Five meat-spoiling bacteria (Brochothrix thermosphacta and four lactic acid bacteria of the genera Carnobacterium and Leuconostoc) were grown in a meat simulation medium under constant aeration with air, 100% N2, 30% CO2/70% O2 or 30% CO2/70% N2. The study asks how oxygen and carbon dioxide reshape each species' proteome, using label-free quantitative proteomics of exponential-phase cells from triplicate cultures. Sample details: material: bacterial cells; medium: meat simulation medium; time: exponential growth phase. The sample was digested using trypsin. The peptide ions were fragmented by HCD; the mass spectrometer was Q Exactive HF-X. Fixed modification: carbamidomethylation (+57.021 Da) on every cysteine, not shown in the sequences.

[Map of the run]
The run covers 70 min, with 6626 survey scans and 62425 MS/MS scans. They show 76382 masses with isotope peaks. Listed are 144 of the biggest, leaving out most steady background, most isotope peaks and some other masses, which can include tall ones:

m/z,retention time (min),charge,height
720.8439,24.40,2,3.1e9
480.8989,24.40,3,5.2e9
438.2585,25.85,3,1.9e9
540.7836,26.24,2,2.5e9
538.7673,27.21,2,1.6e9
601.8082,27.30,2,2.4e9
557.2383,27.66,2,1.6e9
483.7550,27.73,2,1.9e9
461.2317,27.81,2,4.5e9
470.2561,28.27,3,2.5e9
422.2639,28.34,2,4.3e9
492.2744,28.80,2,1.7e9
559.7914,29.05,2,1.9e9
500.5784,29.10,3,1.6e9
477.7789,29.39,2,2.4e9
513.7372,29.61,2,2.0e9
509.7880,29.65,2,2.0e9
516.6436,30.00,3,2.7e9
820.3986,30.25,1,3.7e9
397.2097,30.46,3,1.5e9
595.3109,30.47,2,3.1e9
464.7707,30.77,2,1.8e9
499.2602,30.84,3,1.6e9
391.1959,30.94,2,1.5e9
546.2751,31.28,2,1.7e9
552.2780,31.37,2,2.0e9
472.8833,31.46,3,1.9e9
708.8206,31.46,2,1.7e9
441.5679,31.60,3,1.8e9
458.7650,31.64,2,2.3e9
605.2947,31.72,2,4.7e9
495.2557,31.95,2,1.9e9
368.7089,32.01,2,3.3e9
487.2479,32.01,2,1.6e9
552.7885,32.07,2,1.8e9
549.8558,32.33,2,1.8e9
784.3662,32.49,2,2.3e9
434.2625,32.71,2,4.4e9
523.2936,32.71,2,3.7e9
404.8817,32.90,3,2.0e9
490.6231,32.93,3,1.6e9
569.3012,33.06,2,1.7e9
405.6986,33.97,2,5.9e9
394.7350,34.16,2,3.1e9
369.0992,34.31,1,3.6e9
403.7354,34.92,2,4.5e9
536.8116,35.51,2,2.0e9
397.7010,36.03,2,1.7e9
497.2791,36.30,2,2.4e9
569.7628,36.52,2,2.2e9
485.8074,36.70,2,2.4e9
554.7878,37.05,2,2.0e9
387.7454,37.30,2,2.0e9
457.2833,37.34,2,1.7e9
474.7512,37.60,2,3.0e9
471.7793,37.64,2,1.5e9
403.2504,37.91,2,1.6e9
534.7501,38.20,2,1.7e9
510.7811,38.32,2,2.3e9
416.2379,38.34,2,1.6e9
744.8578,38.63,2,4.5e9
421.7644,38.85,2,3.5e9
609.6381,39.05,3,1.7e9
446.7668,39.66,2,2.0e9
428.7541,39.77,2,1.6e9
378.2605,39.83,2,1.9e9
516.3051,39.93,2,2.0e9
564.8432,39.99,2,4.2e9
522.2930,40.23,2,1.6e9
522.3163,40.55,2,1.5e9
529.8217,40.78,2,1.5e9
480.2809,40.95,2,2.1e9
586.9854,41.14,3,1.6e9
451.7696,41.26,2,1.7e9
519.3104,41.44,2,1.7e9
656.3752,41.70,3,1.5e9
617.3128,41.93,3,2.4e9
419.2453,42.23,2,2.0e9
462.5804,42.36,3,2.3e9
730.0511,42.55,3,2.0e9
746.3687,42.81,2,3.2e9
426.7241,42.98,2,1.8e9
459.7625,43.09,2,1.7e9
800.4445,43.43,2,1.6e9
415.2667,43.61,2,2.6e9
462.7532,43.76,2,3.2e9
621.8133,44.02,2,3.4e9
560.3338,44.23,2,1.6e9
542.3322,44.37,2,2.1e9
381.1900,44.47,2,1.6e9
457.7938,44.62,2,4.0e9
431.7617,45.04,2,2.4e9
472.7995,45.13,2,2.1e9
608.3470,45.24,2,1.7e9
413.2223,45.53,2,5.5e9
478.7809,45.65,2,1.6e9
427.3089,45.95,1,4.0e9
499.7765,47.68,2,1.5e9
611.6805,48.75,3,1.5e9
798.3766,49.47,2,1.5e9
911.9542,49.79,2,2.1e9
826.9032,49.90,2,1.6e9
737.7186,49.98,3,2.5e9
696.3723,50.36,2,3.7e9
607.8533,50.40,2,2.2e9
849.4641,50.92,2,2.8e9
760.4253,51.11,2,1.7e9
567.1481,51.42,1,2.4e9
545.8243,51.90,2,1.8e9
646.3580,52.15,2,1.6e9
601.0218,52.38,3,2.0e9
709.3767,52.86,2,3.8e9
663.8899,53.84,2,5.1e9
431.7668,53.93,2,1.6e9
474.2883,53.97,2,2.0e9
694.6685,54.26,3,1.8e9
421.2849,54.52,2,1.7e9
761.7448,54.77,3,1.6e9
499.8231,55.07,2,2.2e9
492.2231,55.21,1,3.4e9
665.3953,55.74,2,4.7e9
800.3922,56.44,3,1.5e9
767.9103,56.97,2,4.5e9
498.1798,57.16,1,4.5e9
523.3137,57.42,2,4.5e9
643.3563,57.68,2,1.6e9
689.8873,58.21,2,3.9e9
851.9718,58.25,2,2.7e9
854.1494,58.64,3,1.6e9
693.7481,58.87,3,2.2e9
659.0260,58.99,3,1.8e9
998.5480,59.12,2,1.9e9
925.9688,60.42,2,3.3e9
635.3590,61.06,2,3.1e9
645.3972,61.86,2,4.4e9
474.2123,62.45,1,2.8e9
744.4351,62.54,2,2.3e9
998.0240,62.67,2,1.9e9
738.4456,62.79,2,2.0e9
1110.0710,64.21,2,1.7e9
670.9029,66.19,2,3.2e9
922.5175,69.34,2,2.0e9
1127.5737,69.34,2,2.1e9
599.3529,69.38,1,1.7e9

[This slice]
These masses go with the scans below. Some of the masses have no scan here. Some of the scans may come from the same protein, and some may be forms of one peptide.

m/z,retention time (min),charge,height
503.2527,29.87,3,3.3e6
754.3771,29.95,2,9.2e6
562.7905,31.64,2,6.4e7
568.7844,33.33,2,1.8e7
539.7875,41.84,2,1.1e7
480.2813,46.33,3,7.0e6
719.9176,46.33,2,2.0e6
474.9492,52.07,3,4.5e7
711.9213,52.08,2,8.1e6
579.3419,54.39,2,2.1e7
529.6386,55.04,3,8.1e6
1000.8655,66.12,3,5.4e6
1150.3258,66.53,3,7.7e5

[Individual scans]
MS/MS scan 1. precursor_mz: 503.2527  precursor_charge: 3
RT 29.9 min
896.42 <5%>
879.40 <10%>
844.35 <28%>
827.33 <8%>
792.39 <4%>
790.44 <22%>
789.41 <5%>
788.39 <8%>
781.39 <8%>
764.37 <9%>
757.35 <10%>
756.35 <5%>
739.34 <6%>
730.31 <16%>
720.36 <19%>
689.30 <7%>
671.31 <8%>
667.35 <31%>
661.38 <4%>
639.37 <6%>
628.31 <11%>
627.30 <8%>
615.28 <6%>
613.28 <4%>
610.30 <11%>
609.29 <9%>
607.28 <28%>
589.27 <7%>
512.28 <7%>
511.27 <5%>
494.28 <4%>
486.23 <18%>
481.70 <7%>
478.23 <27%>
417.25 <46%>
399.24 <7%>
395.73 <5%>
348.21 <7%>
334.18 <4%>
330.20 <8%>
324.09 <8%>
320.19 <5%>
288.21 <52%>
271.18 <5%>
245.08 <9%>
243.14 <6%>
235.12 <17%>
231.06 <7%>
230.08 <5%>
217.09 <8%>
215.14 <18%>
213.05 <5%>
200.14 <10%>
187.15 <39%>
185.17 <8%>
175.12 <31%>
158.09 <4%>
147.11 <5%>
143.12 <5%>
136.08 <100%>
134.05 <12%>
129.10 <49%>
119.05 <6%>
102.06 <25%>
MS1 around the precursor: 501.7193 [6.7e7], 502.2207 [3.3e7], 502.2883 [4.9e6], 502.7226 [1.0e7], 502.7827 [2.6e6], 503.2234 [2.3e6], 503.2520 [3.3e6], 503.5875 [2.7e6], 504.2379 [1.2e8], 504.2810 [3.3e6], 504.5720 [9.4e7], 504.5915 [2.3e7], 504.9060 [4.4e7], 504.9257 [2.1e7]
Sequence: NEKDTTVLESTDR
Confidence in the match: 0.90
Alternative assignments: n/a
Assignments:
y1	175.12
y4	478.23
y5	607.28
y6	720.36
b7	788.39
y1-NH3	158.09
y5-H2O	589.27
b6-H2O	671.31
imm. E	102.06
Looks chimeric with: AKGNDEDNYSELR/3 at m/z 504.24, with b2 200.14, y2 288.21, y3 417.25, b6 615.28, y5 667.35, b7 730.31, y6 781.39, b8 844.35, y7 896.42

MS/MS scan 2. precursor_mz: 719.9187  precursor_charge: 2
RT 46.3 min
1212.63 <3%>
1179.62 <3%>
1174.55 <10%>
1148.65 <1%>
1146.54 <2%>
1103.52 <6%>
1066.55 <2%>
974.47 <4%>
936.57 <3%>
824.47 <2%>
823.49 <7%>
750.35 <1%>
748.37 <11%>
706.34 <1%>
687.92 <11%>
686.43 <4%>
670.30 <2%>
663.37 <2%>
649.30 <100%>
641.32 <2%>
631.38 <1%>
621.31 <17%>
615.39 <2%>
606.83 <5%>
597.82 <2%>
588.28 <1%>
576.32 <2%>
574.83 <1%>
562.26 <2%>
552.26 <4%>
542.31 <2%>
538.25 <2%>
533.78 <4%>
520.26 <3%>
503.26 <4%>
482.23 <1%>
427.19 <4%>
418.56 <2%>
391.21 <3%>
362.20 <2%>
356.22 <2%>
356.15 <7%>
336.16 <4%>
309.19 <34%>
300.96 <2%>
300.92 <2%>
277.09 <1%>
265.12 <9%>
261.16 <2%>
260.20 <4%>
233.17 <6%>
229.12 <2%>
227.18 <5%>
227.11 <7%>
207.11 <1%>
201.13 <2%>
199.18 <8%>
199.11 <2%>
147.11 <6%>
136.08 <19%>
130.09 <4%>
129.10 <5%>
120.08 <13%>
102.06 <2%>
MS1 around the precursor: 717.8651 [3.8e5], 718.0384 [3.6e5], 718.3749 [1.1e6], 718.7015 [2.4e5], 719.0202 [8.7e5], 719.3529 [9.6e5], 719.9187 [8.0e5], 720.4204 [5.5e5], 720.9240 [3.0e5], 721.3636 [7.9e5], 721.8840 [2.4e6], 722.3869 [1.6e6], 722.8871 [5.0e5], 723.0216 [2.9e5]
Sequence: LLEM(ox)IHAQNLLK
Confidence in the match: 0.99
Alternative assignments: n/a
Assignments:
y1	147.11
y2	260.20
y5	615.39
y6	686.43
y7	823.49
y8	936.57
y9++	542.31
y10++	606.83
y11++	663.37
b2	227.18
b3	356.22
b4	503.26
b9	1066.55
b9++	533.78
b10	1179.62
y1-H2O	129.10
y1-NH3	130.09
y10-CH4SO	1148.65
y10-CH4SO++	574.83
y10-H2O++	597.82
a2	199.18
prec-CH4SO++	687.92
imm. E	102.06

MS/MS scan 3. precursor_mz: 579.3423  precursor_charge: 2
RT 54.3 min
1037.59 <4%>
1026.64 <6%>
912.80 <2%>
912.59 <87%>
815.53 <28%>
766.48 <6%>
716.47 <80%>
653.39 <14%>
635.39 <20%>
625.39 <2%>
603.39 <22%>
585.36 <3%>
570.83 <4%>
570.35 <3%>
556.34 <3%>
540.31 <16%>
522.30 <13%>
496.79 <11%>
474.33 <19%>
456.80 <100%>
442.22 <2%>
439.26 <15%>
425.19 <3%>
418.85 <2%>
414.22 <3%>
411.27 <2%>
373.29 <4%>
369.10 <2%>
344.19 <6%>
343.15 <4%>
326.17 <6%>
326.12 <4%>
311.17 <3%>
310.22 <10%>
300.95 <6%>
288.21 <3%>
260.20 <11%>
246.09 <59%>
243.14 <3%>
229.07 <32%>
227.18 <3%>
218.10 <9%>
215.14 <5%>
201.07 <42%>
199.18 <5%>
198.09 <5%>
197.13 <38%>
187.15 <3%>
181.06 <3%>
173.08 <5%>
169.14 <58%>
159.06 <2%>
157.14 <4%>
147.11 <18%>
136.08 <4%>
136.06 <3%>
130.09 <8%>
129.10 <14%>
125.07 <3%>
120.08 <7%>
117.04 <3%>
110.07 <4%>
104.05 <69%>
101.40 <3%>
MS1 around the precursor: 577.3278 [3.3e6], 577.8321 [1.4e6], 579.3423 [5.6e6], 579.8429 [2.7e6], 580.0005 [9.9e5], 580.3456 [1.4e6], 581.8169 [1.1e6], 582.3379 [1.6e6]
Sequence: MNPVIETIIK
Confidence in the match: 0.99
Alternative assignments: n/a
Assignments:
y1	147.11
y2	260.20
y3	373.29
y4	474.33
y5	603.39
y6	716.47
y7	815.53
y8	912.59
y8++	456.80
y9	1026.64
b2	246.09
b3	343.15
b4	442.22
y1-H2O	129.10
y1-NH3	130.09
y5-H2O	585.36
b2-NH3	229.07
b3-NH3	326.12
b4-NH3	425.19
a2	218.10
a4	414.22
prec-NH3++	570.83
int PV-CO	169.14
int TI-CO	187.15
int PV	197.13
int II-CO	199.18
int TI	215.14
int II	227.18
int IE	243.14
int PVI	310.22
int NPV	311.17
int IET	344.19
int PVIE	439.26
int PVIET	540.31
int PVIETI	653.39
imm. M	104.05

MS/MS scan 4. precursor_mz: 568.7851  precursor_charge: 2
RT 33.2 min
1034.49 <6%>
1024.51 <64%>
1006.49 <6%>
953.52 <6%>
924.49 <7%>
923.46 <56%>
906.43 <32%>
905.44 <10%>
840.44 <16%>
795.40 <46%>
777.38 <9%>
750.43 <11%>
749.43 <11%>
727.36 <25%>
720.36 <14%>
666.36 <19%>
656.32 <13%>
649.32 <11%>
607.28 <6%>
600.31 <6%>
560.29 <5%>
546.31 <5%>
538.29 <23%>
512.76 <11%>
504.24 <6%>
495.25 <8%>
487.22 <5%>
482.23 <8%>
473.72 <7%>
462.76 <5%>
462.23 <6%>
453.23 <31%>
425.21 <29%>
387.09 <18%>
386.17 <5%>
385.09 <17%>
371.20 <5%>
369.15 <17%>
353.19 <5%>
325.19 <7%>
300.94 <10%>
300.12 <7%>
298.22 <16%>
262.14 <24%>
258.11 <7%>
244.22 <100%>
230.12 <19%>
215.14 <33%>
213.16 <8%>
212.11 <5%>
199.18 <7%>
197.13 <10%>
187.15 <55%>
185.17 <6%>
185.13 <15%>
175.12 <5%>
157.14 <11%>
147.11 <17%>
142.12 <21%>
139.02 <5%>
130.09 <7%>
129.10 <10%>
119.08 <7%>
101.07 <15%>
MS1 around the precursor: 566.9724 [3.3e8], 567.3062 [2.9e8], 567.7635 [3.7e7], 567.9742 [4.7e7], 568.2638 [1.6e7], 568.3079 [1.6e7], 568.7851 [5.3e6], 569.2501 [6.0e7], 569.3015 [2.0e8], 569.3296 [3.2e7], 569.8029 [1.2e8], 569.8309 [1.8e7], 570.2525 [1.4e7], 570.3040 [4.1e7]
Compared with scan 1, this peptide measures about 371.18 Da lighter. The peaks in common include scan 1's y1, y5 and y6.
Sequence: DTTVLESTDR
Confidence in the match: 0.90
Alternative assignments: n/a
Assignments:
y1	175.12
y5	607.28
y6	720.36
b3-H2O	300.12

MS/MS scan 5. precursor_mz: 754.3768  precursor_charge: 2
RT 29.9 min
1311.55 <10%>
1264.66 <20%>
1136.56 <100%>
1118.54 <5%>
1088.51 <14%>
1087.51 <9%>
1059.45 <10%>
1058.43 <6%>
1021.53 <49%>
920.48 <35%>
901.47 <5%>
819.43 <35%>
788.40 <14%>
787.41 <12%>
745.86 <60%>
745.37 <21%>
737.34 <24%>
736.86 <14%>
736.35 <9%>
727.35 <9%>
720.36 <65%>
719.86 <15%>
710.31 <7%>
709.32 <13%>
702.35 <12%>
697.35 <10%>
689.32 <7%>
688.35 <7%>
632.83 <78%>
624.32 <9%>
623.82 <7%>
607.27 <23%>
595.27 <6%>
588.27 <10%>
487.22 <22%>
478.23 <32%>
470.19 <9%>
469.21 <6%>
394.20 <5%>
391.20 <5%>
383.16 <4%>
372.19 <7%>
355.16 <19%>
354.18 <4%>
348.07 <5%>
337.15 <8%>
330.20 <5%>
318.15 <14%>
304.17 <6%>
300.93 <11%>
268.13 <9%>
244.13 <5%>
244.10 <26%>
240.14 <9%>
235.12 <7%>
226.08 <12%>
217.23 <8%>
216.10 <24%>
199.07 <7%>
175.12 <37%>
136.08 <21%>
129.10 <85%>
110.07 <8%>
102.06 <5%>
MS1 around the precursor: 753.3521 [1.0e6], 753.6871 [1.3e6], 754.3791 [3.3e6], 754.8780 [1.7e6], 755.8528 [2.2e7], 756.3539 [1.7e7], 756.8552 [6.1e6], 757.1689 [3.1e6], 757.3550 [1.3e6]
Same neutral mass as scan 1, in a different charge state and at about the same time. Recurring here: scan 1's y1, y4, y5 and y6.
Sequence: NEKDTTVLESTDR
Confidence in the match: 0.99
Alternative assignments: n/a
Assignments:
y1	175.12
y3	391.20
y4	478.23
y5	607.27
y6	720.36
y7	819.43
y8	920.48
y9	1021.53
y10	1136.56
y11	1264.66
y11++	632.83
y12++	697.35
b2	244.10
b3	372.19
b4	487.22
b5	588.27
b6	689.32
b8	901.47
y6-H2O	702.35
y10-H2O	1118.54
y11-H2O++	623.82
y12-H2O++	688.35
b2-H2O	226.08
b3-H2O	354.18
b3-NH3	355.16
b4-H2O	469.21
b4-NH3	470.19
a2	216.10
prec-H2O++	745.37
prec-NH3++	745.86
int KD	244.13
imm. E	102.06
y11-H2O++ M+1	624.32

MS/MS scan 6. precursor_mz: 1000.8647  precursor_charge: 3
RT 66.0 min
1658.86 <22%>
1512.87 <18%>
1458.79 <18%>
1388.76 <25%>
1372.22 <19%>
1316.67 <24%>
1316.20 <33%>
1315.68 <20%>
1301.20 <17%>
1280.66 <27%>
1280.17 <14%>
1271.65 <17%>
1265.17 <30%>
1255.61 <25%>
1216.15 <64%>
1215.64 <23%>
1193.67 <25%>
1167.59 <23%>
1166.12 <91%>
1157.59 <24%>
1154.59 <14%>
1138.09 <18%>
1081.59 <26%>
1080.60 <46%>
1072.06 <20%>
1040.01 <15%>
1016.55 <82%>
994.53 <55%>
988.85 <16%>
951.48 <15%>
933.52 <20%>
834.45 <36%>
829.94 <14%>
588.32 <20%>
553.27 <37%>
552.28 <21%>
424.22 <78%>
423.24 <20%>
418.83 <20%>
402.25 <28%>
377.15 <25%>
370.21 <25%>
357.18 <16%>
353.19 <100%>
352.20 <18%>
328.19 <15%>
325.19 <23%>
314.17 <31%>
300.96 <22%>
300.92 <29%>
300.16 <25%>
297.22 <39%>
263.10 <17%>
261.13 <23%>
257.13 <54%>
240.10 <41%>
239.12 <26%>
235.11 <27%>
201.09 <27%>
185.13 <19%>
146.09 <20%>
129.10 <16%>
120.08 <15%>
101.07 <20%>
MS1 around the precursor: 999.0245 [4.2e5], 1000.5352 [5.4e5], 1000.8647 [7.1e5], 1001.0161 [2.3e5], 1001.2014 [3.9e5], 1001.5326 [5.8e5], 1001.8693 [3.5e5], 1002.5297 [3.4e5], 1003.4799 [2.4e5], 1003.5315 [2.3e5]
Sequence: QQLAEVGNQPYIAEAGHLFVFVADLNR via the M+1 peak
Confidence in the match: 0.98
Alternative assignments: n/a
Assignments:
y3	402.25
y5	588.32
y7	834.45
y8	933.52
y9	1080.60
y10	1193.67
y13	1458.79
y15	1658.86
y15++	829.94
y18++	1016.55
y21++	1166.12
y22++	1215.64
y23++	1280.17
y24++	1315.68
y25++	1372.22
b2	257.13
b3	370.21
y19-NH3++	1072.06
y21-NH3++	1157.59
y23-NH3++	1271.65
b2-H2O	239.12
b2-NH3	240.10
b3-H2O	352.20
b3-NH3	353.19
b4-H2O	423.24
b4-NH3	424.22
b5-H2O	552.28
b5-NH3	553.27
b18-H2O++	951.48
a1	101.07
prec-H2O+++	994.53
int LA	185.13
int AE	201.09
int AEV	300.16
int LAE	314.17
int AEVG	357.18
imm. F	120.08
y22++ M+1	1216.15

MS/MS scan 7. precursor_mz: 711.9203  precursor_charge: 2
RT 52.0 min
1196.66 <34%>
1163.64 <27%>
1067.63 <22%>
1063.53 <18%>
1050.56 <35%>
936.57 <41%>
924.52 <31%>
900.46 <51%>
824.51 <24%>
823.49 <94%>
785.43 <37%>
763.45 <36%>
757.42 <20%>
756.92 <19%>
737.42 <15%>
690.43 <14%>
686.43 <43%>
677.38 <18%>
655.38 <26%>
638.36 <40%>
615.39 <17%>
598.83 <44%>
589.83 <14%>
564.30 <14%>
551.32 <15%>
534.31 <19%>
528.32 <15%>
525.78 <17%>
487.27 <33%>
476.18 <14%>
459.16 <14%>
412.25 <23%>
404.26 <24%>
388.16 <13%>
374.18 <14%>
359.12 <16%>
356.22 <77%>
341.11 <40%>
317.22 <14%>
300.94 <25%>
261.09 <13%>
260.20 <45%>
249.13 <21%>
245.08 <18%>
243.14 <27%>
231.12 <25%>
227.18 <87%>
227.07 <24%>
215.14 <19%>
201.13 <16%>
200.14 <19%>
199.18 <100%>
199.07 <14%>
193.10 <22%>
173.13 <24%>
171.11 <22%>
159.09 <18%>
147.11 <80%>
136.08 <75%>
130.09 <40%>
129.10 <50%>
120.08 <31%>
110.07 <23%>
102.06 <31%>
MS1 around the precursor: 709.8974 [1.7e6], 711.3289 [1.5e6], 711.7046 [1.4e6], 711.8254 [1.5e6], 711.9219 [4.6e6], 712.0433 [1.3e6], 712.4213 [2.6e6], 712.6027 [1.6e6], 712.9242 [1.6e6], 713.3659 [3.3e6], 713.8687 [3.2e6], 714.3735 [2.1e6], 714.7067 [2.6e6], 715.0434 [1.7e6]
Compared with scan 2, the neutral mass is about 16.00 Da lighter. Recurring here: scan 2's b2, b3, y1, y2, y5, y6, y7 and y8. Moved by the same mass, divided by the ion's charge: that scan's b4 to 487.27, b9 to 1050.56, b9++ to 525.78, b10 to 1163.64, y9++ to 534.31.
Sequence: LLEMIHAQNLLK
Confidence in the match: 0.99
Alternative assignments: n/a
Assignments:
y1	147.11
y2	260.20
y5	615.39
y6	686.43
y7	823.49
y7++	412.25
y8	936.57
y9	1067.63
y9++	534.31
y10	1196.66
y10++	598.83
y11++	655.38
b2	227.18
b3	356.22
b4	487.27
b9	1050.56
b9++	525.78
b10	1163.64
y1-H2O	129.10
y1-NH3	130.09
y10-H2O++	589.83
a2	199.18
int LE-CO	215.14
int LE	243.14
int EM	261.09
int LEM	374.18
imm. E	102.06
imm. H	110.07
Looks chimeric with: EDNYDFSFSGLK/2 at m/z 711.33, with b2 245.08, y3 317.22, b3 359.12, y4 404.26, y5 551.32, y6 638.36, y7 785.43, y8 900.46, y9 1063.53

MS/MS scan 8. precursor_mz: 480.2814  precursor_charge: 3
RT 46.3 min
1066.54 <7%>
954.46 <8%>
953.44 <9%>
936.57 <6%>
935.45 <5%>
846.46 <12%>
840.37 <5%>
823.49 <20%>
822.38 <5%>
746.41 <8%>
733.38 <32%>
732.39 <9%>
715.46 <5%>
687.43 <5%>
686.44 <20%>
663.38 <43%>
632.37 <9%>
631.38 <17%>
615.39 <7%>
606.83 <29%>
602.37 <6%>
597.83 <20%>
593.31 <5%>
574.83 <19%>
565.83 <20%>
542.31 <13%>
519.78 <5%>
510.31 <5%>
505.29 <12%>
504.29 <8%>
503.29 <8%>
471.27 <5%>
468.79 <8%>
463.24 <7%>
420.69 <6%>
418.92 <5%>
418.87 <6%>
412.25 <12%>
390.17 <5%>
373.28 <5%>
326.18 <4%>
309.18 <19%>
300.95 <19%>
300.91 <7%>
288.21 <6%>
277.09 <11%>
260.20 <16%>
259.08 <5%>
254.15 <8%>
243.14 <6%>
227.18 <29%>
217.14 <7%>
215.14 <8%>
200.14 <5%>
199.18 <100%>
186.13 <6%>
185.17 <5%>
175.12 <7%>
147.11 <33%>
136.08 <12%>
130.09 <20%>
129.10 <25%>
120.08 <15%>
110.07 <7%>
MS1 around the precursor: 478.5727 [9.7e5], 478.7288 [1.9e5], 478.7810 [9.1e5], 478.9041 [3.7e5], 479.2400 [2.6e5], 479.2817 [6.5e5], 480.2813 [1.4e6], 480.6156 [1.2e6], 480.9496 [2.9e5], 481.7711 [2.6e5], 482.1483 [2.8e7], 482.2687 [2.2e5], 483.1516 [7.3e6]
Same neutral mass as scan 2, in a different charge state and at about the same time. Recurring here: that scan's y2, y5, y6, y7, y8, y9++, y10++ and y11++.
Sequence: LLEM(ox)IHAQNLLK
Confidence in the match: 0.99
Alternative assignments: n/a
Assignments:
y1	147.11
y2	260.20
y3	373.28
y5	615.39
y6	686.44
y7	823.49
y7++	412.25
y8	936.57
y8++	468.79
y9++	542.31
y10++	606.83
y11++	663.38
b2	227.18
b9	1066.54
y1-H2O	129.10
y1-NH3	130.09
y9-CH4SO++	510.31
y10-CH4SO++	574.83
y10-H2O++	597.83
y11-CH4SO++	631.38
a2	199.18
int LE-CO	215.14
int LE	243.14
int EM(ox)-H2O	259.08
int EM(ox)	277.09
int LEM(ox)	390.17
imm. H	110.07

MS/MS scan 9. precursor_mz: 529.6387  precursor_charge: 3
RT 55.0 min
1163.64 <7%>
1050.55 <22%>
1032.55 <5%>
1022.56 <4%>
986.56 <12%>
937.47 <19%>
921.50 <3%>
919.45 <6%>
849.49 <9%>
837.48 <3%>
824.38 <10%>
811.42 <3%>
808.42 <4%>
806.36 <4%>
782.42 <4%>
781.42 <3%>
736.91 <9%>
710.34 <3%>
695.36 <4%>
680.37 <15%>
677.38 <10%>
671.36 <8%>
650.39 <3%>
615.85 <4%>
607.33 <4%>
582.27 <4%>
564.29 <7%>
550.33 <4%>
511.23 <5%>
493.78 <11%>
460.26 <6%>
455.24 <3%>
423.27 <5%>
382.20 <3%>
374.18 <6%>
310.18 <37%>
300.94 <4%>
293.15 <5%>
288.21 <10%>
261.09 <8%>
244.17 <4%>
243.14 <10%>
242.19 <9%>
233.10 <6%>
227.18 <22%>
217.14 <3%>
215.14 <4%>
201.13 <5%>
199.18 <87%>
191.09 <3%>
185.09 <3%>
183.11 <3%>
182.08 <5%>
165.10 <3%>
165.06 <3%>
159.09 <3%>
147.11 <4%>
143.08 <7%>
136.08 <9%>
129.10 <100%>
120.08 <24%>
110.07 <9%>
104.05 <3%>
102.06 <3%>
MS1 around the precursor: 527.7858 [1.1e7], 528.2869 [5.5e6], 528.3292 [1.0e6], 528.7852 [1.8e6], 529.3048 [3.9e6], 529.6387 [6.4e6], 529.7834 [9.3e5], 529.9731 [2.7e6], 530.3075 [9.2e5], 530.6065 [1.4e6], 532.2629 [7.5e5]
Sequence: LLEMIHAQNLLKY via the M+1 peak
Confidence in the match: 0.99
Alternative assignments: n/a
Assignments:
y1	182.08
y2	310.18
y3	423.27
y5	650.39
y7	849.49
y8	986.56
y8++	493.78
y9++	550.33
y10++	615.85
y11++	680.37
y12++	736.91
b2	227.18
b9	1050.55
b10	1163.64
y2-NH3	293.15
y10-NH3++	607.33
y11-H2O++	671.36
b9-H2O	1032.55
a2	199.18
a9	1022.56
int LE-CO	215.14
int EM-CO	233.10
int LK	242.19
int LE	243.14
int EM	261.09
int LEM	374.18
imm. E	102.06
imm. M	104.05
imm. H	110.07
imm. Y	136.08

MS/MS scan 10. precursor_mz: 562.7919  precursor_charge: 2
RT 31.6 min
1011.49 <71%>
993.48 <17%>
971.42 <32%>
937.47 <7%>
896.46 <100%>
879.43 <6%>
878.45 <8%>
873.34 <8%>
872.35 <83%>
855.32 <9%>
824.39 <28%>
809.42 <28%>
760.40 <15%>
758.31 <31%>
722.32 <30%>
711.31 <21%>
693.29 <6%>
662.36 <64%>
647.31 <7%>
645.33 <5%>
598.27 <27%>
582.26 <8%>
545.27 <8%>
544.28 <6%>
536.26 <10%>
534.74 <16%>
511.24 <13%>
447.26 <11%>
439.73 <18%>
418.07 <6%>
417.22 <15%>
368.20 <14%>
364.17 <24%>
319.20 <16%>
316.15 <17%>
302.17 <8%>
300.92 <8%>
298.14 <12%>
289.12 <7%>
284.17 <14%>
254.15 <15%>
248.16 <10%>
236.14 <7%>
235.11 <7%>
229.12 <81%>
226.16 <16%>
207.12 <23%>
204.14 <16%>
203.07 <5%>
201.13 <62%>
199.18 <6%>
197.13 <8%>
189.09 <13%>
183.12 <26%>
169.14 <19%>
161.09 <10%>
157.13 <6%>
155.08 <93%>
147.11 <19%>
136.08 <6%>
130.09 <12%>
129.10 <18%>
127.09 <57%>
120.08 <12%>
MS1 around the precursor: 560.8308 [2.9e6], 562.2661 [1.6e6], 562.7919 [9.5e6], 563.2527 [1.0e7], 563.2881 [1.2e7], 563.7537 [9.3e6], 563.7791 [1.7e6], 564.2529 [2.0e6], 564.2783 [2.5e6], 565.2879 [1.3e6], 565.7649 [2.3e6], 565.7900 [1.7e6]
Sequence: IDSFTNQATK
Confidence in the match: 0.99
Alternative assignments: n/a
Assignments:
y1	147.11
y2	248.16
y3	319.20
y4	447.26
y6	662.36
y7	809.42
y8	896.46
y9	1011.49
b2	229.12
b3	316.15
y1-H2O	129.10
y1-NH3	130.09
y3-NH3	302.17
y5-NH3	544.28
y6-NH3	645.33
y8-H2O	878.45
y8-NH3	879.43
y8-H2O++	439.73
y9-H2O	993.48
b3-H2O	298.14
a2	201.13
int DS	203.07
int SF-CO	207.12
int SF	235.11
imm. F	120.08
Looks chimeric with: GPVNCSFCGK/2 at m/z 563.25, with b2 155.08, y2 204.14, b3 254.15, y3 364.17, b4 368.20, y4 511.24, y5 598.27, y6 758.31, y7 872.35, y8 971.42

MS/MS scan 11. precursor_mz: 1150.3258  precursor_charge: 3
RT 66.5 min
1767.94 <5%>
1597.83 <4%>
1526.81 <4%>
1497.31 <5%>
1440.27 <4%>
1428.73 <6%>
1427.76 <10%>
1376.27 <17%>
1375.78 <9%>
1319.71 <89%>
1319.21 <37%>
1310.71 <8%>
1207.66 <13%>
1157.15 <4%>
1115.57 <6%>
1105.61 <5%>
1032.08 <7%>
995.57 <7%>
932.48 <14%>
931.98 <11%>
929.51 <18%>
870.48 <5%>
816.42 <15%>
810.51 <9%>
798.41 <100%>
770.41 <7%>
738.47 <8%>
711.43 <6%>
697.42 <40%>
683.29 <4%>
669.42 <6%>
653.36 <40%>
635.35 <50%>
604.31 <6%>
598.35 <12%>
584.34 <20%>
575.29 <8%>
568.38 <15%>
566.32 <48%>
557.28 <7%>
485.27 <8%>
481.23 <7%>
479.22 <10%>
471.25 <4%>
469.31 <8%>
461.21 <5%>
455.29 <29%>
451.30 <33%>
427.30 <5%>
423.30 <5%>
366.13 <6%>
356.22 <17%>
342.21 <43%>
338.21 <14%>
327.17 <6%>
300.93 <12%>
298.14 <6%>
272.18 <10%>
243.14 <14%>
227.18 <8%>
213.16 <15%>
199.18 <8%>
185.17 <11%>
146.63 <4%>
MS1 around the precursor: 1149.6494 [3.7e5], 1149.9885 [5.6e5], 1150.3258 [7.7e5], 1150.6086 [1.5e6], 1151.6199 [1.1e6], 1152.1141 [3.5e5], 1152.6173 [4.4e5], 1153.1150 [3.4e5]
Sequence: VIEILELPTQTFPVVGLAVGYPDQEPQLKPR via the M+2 peak
Confidence in the match: 0.95
Alternative assignments: n/a
Assignments:
y2	272.18
y6	738.47
y8	995.57
y10	1207.66
y12	1427.76
y13	1526.81
y14	1597.83
y16	1767.94
y19++	1032.08
y20++	1105.61
y24++	1319.21
y25++	1375.78
y26++	1440.27
b2	213.16
b3	342.21
b4	455.29
b5	568.38
b6	697.42
b7	810.51
y24-NH3++	1310.71
a2	185.17
a4	427.30
a6	669.42
int PTQ	327.17
int IEI-H2O	338.21
int IEI	356.22
int IEIL	469.31
int EILE	485.27
int PTQTF	575.29
y24++ M+1	1319.71
y25++ M+1	1376.27

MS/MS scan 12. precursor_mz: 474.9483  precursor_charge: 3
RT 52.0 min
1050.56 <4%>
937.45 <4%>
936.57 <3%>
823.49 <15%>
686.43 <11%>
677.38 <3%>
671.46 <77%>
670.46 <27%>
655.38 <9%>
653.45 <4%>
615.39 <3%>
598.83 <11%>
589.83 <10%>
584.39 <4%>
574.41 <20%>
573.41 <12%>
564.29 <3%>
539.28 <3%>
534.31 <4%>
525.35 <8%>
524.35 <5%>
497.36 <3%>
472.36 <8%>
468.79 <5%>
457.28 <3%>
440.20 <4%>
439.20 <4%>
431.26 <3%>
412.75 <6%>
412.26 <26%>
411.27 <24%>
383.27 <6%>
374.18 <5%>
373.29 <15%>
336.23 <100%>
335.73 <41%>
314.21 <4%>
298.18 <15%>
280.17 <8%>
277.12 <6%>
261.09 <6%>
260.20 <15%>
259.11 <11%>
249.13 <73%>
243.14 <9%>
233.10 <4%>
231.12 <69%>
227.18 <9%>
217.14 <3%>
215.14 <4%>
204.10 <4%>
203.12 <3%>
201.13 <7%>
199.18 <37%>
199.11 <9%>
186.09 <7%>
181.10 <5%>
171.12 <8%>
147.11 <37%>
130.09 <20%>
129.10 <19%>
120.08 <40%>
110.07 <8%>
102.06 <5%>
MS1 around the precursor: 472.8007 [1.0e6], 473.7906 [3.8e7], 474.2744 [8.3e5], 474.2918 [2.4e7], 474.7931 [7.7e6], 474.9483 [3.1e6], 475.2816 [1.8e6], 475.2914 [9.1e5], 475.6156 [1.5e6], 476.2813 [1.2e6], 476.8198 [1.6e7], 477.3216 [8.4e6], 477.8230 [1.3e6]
The same neutral mass as scan 7, at another charge and at about the same time. Shared peaks include scan 7's y2, y5, y6, y7, y8, y9++, y10++ and y11++.
Sequence: LLEMIHAQNLLK
Confidence in the match: 0.99
Alternative assignments: n/a
Assignments:
y1	147.11
y2	260.20
y3	373.29
y5	615.39
y6	686.43
y7	823.49
y8	936.57
y8++	468.79
y9++	534.31
y10++	598.83
y11++	655.38
b2	227.18
b9	1050.56
y1-H2O	129.10
y1-NH3	130.09
y10-H2O++	589.83
a2	199.18
int LEM	374.18
imm. E	102.06
imm. H	110.07

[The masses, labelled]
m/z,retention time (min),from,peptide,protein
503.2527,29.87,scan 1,NEKDTTVLESTDR,nfsA
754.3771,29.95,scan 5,NEKDTTVLESTDR,nfsA
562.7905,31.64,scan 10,IDSFTNQATK,nfsA
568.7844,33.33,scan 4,DTTVLESTDR,nfsA
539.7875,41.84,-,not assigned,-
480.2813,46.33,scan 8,LLEM(ox)IHAQNLLK,nfsA
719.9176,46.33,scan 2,LLEM(ox)IHAQNLLK,nfsA
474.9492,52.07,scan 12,LLEMIHAQNLLK,nfsA
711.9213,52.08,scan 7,LLEMIHAQNLLK,nfsA
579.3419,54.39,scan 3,MNPVIETIIK,nfsA
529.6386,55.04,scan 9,LLEMIHAQNLLKY via the M+1 peak,nfsA
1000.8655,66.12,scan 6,QQLAEVGNQPYIAEAGHLFVFVADLNR via the M+1 peak,nfsA
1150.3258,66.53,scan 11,VIEILELPTQTFPVVGLAVGYPDQEPQLKPR via the M+2 peak,nfsA

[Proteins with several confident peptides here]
- Scans 1, 2, 3, 4, 5, 6, 7, 8, 9, 10, 11 and 12: 8 peptides of Oxygen-insensitive NADPH nitroreductase (nfsA, A0AAW9JWX4). These scans cover residues 1-10, 58-84, 92-104, 143-173, 215-224 and 236-248 of its 248 residues.